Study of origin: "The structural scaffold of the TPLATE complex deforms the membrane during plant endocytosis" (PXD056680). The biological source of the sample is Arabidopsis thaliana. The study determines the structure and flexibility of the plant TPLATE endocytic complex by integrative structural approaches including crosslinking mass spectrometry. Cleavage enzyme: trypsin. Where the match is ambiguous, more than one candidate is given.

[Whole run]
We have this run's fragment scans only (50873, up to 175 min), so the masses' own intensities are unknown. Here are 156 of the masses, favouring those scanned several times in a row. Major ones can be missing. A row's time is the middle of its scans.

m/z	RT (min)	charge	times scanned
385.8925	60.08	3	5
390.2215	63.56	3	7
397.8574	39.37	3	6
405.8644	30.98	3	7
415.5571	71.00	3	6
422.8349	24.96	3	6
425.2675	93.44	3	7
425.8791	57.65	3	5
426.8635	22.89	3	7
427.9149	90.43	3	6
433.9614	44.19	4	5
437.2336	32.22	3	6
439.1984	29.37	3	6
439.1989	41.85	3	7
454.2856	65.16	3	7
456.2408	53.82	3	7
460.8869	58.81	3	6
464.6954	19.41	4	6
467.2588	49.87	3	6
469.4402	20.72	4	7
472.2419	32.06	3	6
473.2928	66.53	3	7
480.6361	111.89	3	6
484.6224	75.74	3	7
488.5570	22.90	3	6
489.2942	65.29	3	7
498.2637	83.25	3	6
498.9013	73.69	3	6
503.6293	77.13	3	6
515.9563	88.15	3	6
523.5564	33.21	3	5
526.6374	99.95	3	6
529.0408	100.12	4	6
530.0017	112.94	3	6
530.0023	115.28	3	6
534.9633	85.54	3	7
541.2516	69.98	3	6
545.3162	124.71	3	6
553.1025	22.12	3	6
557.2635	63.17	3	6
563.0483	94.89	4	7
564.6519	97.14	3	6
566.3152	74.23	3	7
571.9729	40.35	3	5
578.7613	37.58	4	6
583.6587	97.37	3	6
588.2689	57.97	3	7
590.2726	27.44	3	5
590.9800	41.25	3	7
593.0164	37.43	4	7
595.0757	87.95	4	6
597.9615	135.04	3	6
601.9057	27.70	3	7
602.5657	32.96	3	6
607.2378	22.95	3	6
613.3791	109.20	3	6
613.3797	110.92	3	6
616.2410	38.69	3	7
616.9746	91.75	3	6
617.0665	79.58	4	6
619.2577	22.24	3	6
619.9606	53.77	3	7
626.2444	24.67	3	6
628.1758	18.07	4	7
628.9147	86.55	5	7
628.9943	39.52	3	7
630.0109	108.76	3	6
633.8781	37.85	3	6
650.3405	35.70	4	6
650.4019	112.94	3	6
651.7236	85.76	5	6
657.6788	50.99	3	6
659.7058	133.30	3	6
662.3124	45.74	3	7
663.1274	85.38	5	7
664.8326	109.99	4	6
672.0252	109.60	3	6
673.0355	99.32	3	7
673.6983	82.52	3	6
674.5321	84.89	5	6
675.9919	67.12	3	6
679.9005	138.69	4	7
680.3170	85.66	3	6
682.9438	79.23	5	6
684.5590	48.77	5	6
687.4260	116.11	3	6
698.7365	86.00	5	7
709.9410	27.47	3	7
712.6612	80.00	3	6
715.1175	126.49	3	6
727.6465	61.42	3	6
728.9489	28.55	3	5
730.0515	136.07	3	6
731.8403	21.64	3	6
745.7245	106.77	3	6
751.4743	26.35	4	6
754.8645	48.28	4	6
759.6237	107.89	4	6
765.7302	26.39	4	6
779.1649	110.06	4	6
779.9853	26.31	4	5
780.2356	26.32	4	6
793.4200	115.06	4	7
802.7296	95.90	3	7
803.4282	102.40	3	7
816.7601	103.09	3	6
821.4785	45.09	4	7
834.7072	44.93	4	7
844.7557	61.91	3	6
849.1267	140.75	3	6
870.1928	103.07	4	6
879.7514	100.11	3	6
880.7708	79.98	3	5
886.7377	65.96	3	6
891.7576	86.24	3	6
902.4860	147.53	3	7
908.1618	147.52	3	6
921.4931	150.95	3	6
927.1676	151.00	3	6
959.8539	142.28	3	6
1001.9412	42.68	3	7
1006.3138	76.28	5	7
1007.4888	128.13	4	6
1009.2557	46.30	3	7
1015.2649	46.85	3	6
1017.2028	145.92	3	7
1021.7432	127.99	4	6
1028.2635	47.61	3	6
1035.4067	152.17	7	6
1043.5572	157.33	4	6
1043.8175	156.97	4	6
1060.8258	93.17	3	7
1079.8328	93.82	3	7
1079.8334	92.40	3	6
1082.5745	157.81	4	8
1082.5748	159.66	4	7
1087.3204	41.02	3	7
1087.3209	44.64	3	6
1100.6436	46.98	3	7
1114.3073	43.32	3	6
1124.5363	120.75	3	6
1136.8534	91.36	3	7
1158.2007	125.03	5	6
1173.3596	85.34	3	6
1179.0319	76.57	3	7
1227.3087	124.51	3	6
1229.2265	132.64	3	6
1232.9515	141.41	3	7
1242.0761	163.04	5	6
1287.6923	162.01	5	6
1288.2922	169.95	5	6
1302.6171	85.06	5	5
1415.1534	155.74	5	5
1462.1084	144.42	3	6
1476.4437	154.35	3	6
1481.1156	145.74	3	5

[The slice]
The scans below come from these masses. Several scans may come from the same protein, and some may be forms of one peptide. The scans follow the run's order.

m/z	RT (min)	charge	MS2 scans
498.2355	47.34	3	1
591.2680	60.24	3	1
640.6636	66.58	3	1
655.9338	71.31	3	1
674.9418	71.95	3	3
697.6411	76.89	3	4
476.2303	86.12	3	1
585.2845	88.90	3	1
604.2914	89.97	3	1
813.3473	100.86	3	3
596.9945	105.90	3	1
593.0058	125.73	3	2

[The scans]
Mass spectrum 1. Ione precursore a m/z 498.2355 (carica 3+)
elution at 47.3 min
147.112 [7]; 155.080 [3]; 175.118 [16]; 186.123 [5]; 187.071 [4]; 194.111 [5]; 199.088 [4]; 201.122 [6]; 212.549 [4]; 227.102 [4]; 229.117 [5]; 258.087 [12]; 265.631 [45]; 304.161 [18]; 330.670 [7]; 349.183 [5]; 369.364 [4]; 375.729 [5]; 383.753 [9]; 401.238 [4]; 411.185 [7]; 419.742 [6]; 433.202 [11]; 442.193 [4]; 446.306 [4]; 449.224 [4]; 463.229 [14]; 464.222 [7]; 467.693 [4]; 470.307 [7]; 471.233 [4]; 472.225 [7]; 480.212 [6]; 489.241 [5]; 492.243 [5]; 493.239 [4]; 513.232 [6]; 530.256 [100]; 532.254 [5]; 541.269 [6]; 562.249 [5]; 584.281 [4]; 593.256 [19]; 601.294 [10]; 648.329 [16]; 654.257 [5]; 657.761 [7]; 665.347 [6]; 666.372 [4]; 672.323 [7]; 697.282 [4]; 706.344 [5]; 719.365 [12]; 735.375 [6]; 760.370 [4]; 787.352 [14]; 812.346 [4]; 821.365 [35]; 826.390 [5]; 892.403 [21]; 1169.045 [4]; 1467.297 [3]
Plausible peptides:
- (+57.02)-KYDEIDAAPEER, moderate
- K(+57.02)YDEIDAAPEER, very weak
Interpreted peaks under the best match: 175.118 [y1] | 186.123 [b1] | 187.071 [internal DA] | 201.122 [internal ID-CO] | 227.102 [internal PE] | 229.117 [internal ID] | 265.631 [y4++] | 304.161 [y2] | 349.183 [b2] | 411.185 [b6++] | 433.202 [y3] | 513.232 [y4-NH3] | 530.256 [y4] | 593.256 [b4] | 601.294 [y5] | 672.323 [y6] | 706.344 [b5] | 787.352 [y7] | 821.365 [b6] | 892.403 [b7]

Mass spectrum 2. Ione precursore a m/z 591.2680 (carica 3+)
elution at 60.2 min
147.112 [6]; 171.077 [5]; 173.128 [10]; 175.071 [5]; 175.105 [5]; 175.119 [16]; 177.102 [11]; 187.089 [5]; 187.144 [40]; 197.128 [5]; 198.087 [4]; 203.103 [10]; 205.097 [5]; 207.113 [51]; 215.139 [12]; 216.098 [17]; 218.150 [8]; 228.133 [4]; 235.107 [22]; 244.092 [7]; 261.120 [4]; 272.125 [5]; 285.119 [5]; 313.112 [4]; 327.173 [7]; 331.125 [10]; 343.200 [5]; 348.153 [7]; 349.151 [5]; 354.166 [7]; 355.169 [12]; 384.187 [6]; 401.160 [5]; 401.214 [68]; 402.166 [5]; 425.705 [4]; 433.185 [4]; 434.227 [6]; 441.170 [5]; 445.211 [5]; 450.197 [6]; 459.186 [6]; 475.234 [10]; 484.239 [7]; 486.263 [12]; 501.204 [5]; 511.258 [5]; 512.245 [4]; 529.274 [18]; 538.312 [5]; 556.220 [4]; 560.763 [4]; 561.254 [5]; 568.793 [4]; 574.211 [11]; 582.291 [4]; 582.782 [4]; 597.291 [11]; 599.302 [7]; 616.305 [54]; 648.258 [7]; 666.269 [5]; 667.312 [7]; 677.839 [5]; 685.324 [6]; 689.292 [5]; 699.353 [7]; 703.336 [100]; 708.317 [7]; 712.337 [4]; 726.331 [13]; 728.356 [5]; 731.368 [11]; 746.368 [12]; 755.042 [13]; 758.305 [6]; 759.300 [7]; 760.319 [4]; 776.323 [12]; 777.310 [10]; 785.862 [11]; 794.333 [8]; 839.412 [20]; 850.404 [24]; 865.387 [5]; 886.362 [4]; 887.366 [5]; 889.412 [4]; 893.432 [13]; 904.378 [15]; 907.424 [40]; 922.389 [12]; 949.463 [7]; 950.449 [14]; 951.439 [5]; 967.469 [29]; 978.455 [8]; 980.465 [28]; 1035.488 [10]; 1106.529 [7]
Plausible peptides:
- SFNTSEAGAGFSSQPER, very strong
Interpreted peaks: 175.071 [internal SS] | 175.119 [y1] | 177.102 [internal GF-CO] | 198.087 [internal NT-H2O] | 205.097 [internal GF] | 207.113 [a2] | 216.098 [internal NT] | 235.107 [b2] | 349.151 [b3] | 384.187 [y3-NH3] | 401.214 [y3] | 425.705 [y7++] | 445.211 [y8-H2O++] | 450.197 [b4] | 511.258 [y4-H2O] | 512.245 [y4-NH3] | 529.274 [y4] | 616.305 [y5] | 648.258 [b6-H2O] | 666.269 [b6] | 685.324 [y6-H2O] | 703.336 [y6] | 776.323 [b8-H2O] | 777.310 [b8-NH3] | 794.333 [b8] | 850.404 [y7] | 889.412 [y8-H2O] | 904.378 [b10-H2O] | 907.424 [y8] | 922.389 [b10] | 978.455 [y9] | 1035.488 [y10] | 1106.529 [y11]

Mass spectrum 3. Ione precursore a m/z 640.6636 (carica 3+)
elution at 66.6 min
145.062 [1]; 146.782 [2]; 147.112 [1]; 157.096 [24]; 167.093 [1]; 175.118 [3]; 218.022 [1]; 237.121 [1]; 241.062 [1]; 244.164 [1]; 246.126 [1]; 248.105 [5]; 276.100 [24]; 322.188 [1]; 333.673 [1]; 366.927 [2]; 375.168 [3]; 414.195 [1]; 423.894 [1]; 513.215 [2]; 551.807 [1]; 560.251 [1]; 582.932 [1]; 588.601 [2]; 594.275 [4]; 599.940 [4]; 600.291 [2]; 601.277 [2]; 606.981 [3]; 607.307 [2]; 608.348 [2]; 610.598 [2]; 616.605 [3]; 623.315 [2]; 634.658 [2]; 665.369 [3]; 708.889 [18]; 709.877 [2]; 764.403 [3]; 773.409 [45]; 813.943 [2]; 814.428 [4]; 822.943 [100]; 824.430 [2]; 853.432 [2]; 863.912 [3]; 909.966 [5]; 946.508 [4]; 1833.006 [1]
Plausible peptides: none found

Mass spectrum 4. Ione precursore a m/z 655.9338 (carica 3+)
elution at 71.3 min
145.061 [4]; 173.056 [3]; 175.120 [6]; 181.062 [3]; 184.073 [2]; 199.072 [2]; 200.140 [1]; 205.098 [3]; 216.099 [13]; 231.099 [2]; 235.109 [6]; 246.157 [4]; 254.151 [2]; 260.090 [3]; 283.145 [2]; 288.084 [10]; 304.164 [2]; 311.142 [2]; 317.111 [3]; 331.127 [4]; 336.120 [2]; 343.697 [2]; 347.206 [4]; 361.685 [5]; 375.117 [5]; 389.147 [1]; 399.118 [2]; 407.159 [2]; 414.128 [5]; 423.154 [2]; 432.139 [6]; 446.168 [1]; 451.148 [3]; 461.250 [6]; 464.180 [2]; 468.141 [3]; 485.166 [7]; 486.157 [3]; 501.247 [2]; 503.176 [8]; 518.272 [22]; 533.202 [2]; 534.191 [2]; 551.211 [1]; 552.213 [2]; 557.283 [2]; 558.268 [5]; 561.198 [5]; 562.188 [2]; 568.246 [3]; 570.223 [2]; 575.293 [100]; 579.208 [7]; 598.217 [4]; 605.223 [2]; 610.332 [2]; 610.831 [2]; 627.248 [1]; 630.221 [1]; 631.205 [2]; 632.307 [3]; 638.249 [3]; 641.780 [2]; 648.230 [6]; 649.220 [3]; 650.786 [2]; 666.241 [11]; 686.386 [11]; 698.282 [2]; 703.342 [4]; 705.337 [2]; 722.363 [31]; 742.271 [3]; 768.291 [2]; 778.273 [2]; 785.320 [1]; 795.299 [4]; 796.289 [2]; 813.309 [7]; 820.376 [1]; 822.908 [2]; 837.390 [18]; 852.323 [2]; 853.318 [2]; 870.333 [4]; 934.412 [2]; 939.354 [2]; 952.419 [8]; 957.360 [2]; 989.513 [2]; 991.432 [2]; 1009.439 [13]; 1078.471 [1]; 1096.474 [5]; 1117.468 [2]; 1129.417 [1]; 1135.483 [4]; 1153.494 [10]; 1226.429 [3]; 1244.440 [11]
Plausible peptides:
- SQDGDYFGSGDDFGGNTAR, very strong
Interpreted peaks: 145.061 [internal GS] | 173.056 [internal DG] | 175.120 [y1] | 199.072 [b2-NH3] | 205.098 [internal FG] | 216.099 [b2] | 246.157 [y2] | 260.090 [internal SGD] | 283.145 [internal YF-CO] | 288.084 [internal DGD] | 311.142 [internal YF] | 317.111 [internal GSGD] | 331.127 [b3] | 336.120 [internal GDY] | 347.206 [y3] | 361.685 [y7++] | 375.117 [internal SGDD] | 451.148 [internal DGDY] | 461.250 [y4] | 485.166 [b5-H2O] | 501.247 [y5-NH3] | 503.176 [b5] | 518.272 [y5] | 557.283 [y6-H2O] | 558.268 [y6-NH3] | 568.246 [y12-H2O++] | 575.293 [y6] | 638.249 [a6] | 641.780 [y13-H2O++] | 648.230 [b6-H2O] | 649.220 [b6-NH3] | 650.786 [y13++] | 666.241 [b6] | 705.337 [y7-NH3] | 722.363 [y7] | 785.320 [a7] | 795.299 [b7-H2O] | 796.289 [b7-NH3] | 813.309 [b7] | 837.390 [y8] | 852.323 [b8-H2O] | 870.333 [b8] | 934.412 [y9-H2O] | 939.354 [b9-H2O] | 952.419 [y9] | 957.360 [b9] | 991.432 [y10-H2O] | 1009.439 [y10] | 1078.471 [y11-H2O] | 1096.474 [y11] | 1129.417 [b11] | 1135.483 [y12-H2O] | 1153.494 [y12] | 1226.429 [b12-H2O] | 1244.440 [b12]

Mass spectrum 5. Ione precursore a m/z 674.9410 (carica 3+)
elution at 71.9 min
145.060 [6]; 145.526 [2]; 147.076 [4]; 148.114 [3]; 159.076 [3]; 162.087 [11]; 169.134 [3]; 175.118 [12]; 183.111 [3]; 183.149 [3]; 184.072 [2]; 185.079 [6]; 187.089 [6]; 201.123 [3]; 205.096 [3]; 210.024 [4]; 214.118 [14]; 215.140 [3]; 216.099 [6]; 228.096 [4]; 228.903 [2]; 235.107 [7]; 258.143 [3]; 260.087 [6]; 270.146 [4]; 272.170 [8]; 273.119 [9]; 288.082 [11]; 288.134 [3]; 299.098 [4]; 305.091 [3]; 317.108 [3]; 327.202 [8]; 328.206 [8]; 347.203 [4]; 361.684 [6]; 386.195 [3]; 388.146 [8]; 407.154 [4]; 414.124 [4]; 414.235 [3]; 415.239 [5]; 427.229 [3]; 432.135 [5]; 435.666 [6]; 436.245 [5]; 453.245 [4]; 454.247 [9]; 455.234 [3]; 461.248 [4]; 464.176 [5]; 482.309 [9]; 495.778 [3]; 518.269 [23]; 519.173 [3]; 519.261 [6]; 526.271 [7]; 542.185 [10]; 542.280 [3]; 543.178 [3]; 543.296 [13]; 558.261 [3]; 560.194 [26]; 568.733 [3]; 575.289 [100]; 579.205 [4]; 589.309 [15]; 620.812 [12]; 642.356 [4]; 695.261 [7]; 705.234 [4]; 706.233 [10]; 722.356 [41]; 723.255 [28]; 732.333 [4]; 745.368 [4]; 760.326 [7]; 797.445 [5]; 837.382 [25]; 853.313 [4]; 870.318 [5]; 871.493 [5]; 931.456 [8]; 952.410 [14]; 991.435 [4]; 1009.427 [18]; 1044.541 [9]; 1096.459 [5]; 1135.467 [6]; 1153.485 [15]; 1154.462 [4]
Compared with scan 4, this peptide measures about 57.02 Da heavier. Recurring here: that scan's y6, y7, y7++, y8, y9, y10, y11 and y12. Shifted by that mass: scan 4's b2 to 273.119, b3 to 388.146, b5 to 560.194, b6 to 723.255, b7 to 870.318.
Plausible peptides:
- (+57.02)-SQDGDYFGSGDDFGGNTAR, moderate
Interpreted peaks: 145.060 [b1] | 175.118 [y1] | 205.096 [internal FG] | 216.099 [internal NT] | 260.087 [internal SGD] | 273.119 [b2] | 288.082 [internal DGD] | 317.108 [internal GSGD] | 347.203 [y3] | 361.684 [y7++] | 388.146 [b3] | 461.248 [y4] | 518.269 [y5] | 542.185 [b5-H2O] | 558.261 [y6-NH3] | 560.194 [b5] | 568.733 [y12-NH3++] | 575.289 [y6] | 695.261 [a6] | 706.233 [b6-NH3] | 722.356 [y7] | 723.255 [b6] | 837.382 [y8] | 870.318 [b7] | 952.410 [y9] | 1009.427 [y10] | 1096.459 [y11] | 1135.467 [y12-H2O] | 1153.485 [y12]

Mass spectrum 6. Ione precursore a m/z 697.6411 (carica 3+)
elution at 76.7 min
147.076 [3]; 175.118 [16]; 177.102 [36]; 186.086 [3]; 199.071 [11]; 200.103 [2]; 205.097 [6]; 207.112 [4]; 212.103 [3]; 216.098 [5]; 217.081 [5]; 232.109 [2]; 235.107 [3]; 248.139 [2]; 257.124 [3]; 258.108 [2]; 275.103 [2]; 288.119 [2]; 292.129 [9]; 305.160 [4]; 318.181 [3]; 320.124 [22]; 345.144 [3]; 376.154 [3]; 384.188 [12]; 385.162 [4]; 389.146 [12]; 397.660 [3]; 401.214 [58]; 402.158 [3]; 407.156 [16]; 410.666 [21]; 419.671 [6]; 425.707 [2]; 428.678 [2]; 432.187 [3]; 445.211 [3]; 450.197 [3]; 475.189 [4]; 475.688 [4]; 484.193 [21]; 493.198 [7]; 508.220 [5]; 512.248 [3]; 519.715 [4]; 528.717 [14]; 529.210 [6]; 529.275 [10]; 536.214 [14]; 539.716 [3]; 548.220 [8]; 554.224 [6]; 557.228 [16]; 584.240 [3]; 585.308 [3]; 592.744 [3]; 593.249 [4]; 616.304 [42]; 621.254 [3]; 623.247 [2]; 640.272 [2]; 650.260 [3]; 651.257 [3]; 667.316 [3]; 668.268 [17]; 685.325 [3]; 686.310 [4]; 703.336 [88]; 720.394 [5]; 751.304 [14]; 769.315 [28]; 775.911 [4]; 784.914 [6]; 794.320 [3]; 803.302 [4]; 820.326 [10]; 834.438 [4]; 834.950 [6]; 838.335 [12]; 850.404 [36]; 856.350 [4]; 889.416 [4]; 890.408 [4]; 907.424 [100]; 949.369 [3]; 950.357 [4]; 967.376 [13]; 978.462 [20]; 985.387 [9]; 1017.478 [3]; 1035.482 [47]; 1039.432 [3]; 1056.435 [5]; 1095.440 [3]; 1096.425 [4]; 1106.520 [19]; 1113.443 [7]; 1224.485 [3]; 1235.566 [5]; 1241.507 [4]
Relative to scan 2, the neutral mass is about 319.12 Da heavier. Shared peaks include scan 2's y5, y6, y7, y7++, y8, y9, y10 and y11. Moved by the same mass: scan 2's b2 to 554.224 (b4 here), b3 to 668.268 (b5 here), b4 to 769.315 (b6 here), b6 to 985.387 (b8 here), b8 to 1113.443 (b10 here).
Plausible peptides:
- (+57.02)-FDSFNTSEAGAGFSSQPER, weak
- FD(+57.02)SFNTSEAGAGFSSQPER, very weak
Interpreted peaks under the best match: 175.118 [y1] | 177.102 [a1] | 186.086 [internal GAG] | 199.071 [internal SE-H2O] | 200.103 [internal AGA] | 205.097 [b1] | 207.112 [internal SF-CO] | 216.098 [internal NT] | 217.081 [internal SE] | 235.107 [internal SF] | 257.124 [internal AGAG] | 258.108 [internal EAG] | 288.119 [internal SEA] | 292.129 [a2] | 320.124 [b2] | 384.188 [y3-NH3] | 389.146 [b3-H2O] | 401.214 [y3] | 407.156 [b3] | 425.707 [y7++] | 445.211 [y8-H2O++] | 450.197 [internal SFNT] | 512.248 [y4-NH3] | 529.275 [y4] | 536.214 [b4-H2O] | 554.224 [b4] | 616.304 [y5] | 640.272 [a5] | 650.260 [b5-H2O] | 668.268 [b5] | 685.325 [y6-H2O] | 686.310 [y6-NH3] | 703.336 [y6] | 751.304 [b6-H2O] | 769.315 [b6] | 838.335 [b7-H2O] | 850.404 [y7] | 856.350 [b7] | 889.416 [y8-H2O] | 907.424 [y8] | 967.376 [b8-H2O] | 978.462 [y9] | 985.387 [b8] | 1017.478 [y10-H2O] | 1035.482 [y10] | 1056.435 [b9] | 1095.440 [b10-H2O] | 1096.425 [b10-NH3] | 1106.520 [y11] | 1113.443 [b10] | 1224.485 [b12-NH3] | 1235.566 [y12] | 1241.507 [b12]

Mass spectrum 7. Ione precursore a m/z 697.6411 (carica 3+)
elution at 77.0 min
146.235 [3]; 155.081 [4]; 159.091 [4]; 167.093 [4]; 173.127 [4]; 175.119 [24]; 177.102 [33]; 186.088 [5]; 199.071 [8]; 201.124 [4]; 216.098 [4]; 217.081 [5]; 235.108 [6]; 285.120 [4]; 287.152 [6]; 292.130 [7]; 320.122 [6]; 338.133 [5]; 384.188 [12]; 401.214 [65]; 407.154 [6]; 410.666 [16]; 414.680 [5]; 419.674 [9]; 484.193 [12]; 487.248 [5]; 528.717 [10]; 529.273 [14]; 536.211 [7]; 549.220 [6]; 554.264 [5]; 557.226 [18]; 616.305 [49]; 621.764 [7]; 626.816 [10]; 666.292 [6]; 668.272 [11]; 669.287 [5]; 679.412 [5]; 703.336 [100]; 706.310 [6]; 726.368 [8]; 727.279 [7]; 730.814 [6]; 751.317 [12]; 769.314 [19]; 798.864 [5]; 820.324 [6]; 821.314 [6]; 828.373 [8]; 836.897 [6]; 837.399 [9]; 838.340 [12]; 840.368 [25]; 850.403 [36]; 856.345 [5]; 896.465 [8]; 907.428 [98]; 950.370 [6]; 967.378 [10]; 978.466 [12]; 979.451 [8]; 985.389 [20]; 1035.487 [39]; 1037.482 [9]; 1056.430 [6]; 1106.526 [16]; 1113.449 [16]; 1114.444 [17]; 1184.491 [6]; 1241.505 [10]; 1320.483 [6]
Plausible peptides:
- FD(+57.02)SFNTSEAGAGFSSQPER, weak
- (+57.02)-FDSFNTSEAGAGFSSQPER, very weak
Interpreted peaks under the best match: 175.119 [y1] | 186.088 [internal GAG] | 199.071 [internal SE-H2O] | 216.098 [internal NT] | 217.081 [internal SE] | 235.108 [internal SF] | 292.130 [a2] | 320.122 [b2] | 384.188 [y3-NH3] | 401.214 [y3] | 407.154 [b3] | 529.273 [y4] | 536.211 [b4-H2O] | 616.305 [y5] | 668.272 [b5] | 703.336 [y6] | 769.314 [b6] | 838.340 [b7-H2O] | 850.403 [y7] | 856.345 [b7] | 907.428 [y8] | 967.378 [b8-H2O] | 978.466 [y9] | 985.389 [b8] | 1035.487 [y10] | 1056.430 [b9] | 1106.526 [y11] | 1113.449 [b10] | 1114.444 [b10 M+1] | 1184.491 [b11] | 1241.505 [b12]

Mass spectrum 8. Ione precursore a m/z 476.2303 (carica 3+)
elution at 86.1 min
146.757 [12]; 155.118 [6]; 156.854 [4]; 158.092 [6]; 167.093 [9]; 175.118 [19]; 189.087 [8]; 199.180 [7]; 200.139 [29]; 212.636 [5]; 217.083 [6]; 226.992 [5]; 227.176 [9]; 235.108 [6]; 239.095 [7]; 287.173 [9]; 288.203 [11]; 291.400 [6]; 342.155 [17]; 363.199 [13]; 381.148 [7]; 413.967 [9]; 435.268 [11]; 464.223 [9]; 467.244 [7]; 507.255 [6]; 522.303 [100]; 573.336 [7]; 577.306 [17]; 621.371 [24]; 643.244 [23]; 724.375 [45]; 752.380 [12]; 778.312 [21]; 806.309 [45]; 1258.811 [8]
Plausible peptides:
- FH(+57.02)ADDYVSFLR, weak
- (+57.02)-FHADDYVSFLR, very weak
Interpreted peaks under the best match: 158.092 [y1-NH3] | 175.118 [y1] | 235.108 [internal SF] | 288.203 [y2] | 342.155 [b2] | 381.148 [internal H(+57.02)AD] | 435.268 [y3] | 522.303 [y4] | 621.371 [y5] | 643.244 [b5] | 778.312 [a6] | 806.309 [b6]

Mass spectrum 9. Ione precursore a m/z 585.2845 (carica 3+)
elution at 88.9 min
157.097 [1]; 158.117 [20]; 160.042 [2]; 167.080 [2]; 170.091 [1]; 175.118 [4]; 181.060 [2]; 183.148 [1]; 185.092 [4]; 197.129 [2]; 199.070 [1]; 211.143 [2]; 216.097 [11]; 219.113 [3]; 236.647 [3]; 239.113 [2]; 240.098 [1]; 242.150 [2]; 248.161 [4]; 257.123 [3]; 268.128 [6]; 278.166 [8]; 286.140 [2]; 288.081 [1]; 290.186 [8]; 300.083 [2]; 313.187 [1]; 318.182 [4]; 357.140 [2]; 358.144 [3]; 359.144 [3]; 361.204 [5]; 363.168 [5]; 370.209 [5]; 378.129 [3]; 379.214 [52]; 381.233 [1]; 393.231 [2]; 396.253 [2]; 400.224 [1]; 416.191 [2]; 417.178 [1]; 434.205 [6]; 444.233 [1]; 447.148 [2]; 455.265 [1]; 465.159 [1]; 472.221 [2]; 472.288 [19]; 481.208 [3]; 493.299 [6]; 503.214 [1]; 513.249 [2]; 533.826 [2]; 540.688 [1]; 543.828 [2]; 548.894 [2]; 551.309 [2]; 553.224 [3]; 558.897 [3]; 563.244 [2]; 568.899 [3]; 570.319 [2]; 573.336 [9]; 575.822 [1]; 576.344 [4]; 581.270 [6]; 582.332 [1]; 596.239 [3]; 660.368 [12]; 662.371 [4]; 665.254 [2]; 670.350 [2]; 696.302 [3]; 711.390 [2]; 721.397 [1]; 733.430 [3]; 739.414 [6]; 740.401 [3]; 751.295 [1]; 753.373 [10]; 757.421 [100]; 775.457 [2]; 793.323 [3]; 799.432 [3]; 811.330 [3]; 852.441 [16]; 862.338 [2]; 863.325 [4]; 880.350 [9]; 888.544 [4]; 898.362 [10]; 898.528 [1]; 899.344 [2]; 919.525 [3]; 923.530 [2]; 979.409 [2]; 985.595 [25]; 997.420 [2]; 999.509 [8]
Plausible peptides:
- SQFAFDDSVPSTPLSR, very strong
Interpreted peaks: 157.097 [internal PS-CO] | 167.080 [internal PS-H2O] | 175.118 [y1] | 183.148 [internal PL-CO] | 185.092 [internal PS] | 197.129 [internal VP] | 199.070 [b2-NH3] | 211.143 [internal PL] | 216.097 [b2] | 219.113 [internal FA] | 236.647 [y4++] | 268.128 [internal PST-H2O] | 278.166 [y5-H2O++] | 286.140 [internal PST] | 363.168 [b3] | 370.209 [y7-H2O++] | 378.129 [internal FDD] | 379.214 [y7++] | 416.191 [b4-H2O] | 417.178 [b4-NH3] | 434.205 [b4] | 455.265 [y4-NH3] | 465.159 [internal FDDS] | 472.288 [y4] | 481.208 [internal FAFD] | 573.336 [y5] | 581.270 [b5] | 660.368 [y6] | 696.302 [b6] | 739.414 [y7-H2O] | 740.401 [y7-NH3] | 757.421 [y7] | 793.323 [b7-H2O] | 811.330 [b7] | 880.350 [b8-H2O] | 898.362 [b8] | 979.409 [b9-H2O] | 997.420 [b9]

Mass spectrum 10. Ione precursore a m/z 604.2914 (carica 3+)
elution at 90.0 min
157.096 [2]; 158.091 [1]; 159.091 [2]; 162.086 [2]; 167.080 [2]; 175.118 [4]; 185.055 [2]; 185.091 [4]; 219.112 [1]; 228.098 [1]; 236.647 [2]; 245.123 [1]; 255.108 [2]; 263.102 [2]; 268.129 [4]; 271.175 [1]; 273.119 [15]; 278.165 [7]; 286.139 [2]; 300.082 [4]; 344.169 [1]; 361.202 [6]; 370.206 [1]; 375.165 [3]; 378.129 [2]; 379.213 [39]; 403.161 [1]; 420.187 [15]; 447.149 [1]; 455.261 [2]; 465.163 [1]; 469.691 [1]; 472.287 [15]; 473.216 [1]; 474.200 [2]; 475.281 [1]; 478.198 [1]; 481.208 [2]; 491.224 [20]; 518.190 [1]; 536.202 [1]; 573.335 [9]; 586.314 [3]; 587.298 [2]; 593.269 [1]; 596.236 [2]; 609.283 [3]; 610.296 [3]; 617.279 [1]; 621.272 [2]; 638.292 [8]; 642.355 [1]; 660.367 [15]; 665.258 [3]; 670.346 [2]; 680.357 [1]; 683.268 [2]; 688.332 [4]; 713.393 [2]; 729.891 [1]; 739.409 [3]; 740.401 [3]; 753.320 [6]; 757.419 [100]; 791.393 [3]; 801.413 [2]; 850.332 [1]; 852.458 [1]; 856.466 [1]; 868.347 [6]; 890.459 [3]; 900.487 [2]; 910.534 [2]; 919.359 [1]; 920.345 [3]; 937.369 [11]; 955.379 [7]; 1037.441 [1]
Compared with scan 9, the neutral mass is about 57.02 Da heavier. Shared peaks include scan 9's y1, y4, y4++, y5, y6, y7 and y7++. Shifted by that mass: scan 9's b2 to 273.119, b3 to 420.187, b4 to 491.224, b5 to 638.292, b6 to 753.320.
Plausible peptides:
- (+57.02)-SQFAFDDSVPSTPLSR, moderate
Interpreted peaks: 157.096 [internal PS-CO] | 158.091 [y1-NH3] | 167.080 [internal PS-H2O] | 175.118 [y1] | 185.091 [internal PS] | 219.112 [internal FA] | 236.647 [y4++] | 245.123 [a2] | 255.108 [b2-H2O] | 263.102 [internal FD] | 268.129 [internal PST-H2O] | 273.119 [b2] | 278.165 [y5-H2O++] | 286.139 [internal PST] | 370.206 [y7-H2O++] | 378.129 [internal FDD] | 379.213 [y7++] | 403.161 [b3-NH3] | 420.187 [b3] | 455.261 [y4-NH3] | 465.163 [internal FDDS] | 472.287 [y4] | 473.216 [b4-H2O] | 474.200 [b4-NH3] | 481.208 [internal FAFD] | 491.224 [b4] | 573.335 [y5] | 610.296 [a5] | 621.272 [b5-NH3] | 638.292 [b5] | 642.355 [y6-H2O] | 660.367 [y6] | 739.409 [y7-H2O] | 753.320 [b6] | 757.419 [y7] | 850.332 [b7-H2O] | 868.347 [b7] | 937.369 [b8-H2O] | 955.379 [b8]

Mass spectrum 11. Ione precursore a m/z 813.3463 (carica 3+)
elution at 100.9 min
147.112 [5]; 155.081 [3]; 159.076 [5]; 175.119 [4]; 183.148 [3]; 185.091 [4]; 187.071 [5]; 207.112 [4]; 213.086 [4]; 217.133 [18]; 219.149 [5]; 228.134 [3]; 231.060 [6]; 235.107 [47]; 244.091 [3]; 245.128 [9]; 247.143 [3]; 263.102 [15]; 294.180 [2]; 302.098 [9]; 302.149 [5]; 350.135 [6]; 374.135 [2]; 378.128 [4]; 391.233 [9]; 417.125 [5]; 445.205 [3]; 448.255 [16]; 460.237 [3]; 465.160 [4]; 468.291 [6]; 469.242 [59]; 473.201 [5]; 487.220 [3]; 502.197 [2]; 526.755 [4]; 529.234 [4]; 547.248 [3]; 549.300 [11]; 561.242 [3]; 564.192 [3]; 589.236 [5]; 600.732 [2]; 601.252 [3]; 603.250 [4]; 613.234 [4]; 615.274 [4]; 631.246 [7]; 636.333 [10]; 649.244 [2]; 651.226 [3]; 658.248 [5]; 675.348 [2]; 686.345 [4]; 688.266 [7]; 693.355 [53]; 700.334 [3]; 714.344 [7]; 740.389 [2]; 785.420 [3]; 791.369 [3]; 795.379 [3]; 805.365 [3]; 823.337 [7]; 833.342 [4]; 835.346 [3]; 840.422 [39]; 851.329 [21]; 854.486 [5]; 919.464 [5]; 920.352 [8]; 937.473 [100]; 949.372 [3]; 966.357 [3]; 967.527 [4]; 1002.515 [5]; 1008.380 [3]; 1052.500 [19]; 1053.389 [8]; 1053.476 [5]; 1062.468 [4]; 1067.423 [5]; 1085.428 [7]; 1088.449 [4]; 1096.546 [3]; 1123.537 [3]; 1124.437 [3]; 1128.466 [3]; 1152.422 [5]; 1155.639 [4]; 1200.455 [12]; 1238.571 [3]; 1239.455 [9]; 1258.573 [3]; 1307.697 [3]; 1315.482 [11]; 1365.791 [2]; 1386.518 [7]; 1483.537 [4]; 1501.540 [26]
Plausible peptides:
- DFSGSHGYSFDDADPFGSTGPFK, very strong
Interpreted peaks: 147.112 [y1] | 155.081 [internal GP] | 159.076 [internal TG] | 185.091 [internal DP-CO] | 187.071 [internal DA] | 213.086 [internal DP] | 217.133 [internal PF-CO] | 231.060 [internal DD] | 235.107 [a2] | 245.128 [internal PF] | 263.102 [b2] | 294.180 [y2] | 302.098 [internal DDA] | 302.149 [internal PFG] | 350.135 [b3] | 378.128 [internal FDD] | 391.233 [y3] | 417.125 [internal DDAD] | 448.255 [y4] | 460.237 [y9-H2O++] | 465.160 [internal SFDD] | 469.242 [y9++] | 526.755 [y10++] | 547.248 [internal PFGSTG] | 549.300 [y5] | 600.732 [b11++] | 603.250 [a6] | 613.234 [b6-H2O] | 631.246 [b6] | 636.333 [y6] | 649.244 [b12-H2O++] | 658.248 [b12++] | 675.348 [y7-H2O] | 688.266 [b7] | 693.355 [y7] | 823.337 [a8] | 840.422 [y8] | 851.329 [b8] | 919.464 [y9-H2O] | 920.352 [b9-H2O] | 937.473 [y9] | 1052.500 [y10] | 1067.423 [b10-H2O] | 1085.428 [b10] | 1123.537 [y11] | 1200.455 [b11] | 1238.571 [y12] | 1315.482 [b12] | 1386.518 [b13] | 1483.537 [b14-H2O] | 1501.540 [b14]

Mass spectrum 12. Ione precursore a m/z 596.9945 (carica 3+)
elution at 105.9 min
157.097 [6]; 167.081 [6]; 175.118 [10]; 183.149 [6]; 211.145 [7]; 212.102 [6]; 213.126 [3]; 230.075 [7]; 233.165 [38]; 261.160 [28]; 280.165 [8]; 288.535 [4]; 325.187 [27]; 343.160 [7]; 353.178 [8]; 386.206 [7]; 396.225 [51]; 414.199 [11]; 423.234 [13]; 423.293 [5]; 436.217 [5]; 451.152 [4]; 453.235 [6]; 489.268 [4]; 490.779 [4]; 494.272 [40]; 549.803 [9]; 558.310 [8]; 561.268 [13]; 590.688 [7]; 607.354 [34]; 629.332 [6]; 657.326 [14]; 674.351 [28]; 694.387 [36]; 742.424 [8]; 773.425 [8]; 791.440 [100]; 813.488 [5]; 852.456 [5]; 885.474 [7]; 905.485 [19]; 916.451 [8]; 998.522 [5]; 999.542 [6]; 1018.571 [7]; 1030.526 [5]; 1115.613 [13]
Plausible peptides:
- LFIDNAPLNPSIATFR, very strong
Interpreted peaks: 175.118 [y1] | 183.149 [internal PL-CO] | 211.145 [internal PL] | 212.102 [internal NP] | 230.075 [internal DN] | 233.165 [a2] | 261.160 [b2] | 325.187 [internal PLN] | 343.160 [internal IDN] | 396.225 [y7++] | 414.199 [internal IDNA] | 423.234 [y3] | 489.268 [b4] | 494.272 [y4] | 549.803 [y10-NH3++] | 558.310 [y10++] | 607.354 [y5] | 657.326 [b6-NH3] | 674.351 [b6] | 694.387 [y6] | 773.425 [y7-H2O] | 791.440 [y7] | 905.485 [y8] | 998.522 [b9] | 1018.571 [y9] | 1115.613 [y10]

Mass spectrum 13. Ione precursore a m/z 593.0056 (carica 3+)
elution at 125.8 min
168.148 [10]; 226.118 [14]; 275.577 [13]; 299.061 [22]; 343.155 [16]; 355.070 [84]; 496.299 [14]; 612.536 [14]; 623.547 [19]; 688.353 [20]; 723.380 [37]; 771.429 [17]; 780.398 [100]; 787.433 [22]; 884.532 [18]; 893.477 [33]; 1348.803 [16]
Plausible peptides:
- SFNVPLLLLGGGGYTIR, strong
Interpreted peaks: 723.380 [y7] | 771.429 [b7] | 780.398 [y8] | 884.532 [b8] | 893.477 [y9]

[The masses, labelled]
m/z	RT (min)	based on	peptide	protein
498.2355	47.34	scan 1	(+57.02)-KYDEIDAAPEER (site uncertain)	TUFA
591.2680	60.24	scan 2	SFNTSEAGAGFSSQPER	ATEH1
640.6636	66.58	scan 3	not assigned	-
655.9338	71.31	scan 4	SQDGDYFGSGDDFGGNTAR	ATEH1
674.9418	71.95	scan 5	(+57.02)-SQDGDYFGSGDDFGGNTAR (uncertain)	ATEH1, if the peptide is right
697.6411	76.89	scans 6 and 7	(+57.02)-FDSFNTSEAGAGFSSQPER (uncertain)	ATEH1, if the peptide is right
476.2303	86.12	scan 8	FH(+57.02)ADDYVSFLR (only a guess)	HDA19, if the peptide is right
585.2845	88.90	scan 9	SQFAFDDSVPSTPLSR	ATEH1
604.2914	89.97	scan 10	(+57.02)-SQFAFDDSVPSTPLSR (uncertain)	ATEH1, if the peptide is right
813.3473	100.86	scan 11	DFSGSHGYSFDDADPFGSTGPFK	ATEH1
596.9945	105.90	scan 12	LFIDNAPLNPSIATFR	EMB1796
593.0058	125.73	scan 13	SFNVPLLLLGGGGYTIR	HDA19

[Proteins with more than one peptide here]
- Scans 2, 4, 9 and 11: 4 peptides of Calcium-binding EF hand family protein (ATEH1, Q9LM78). These scans cover residues 826-844, 859-874, 900-916 and 980-1002 of its 1019 residues. Scans 5, 6, 7 and 10 may belong here too.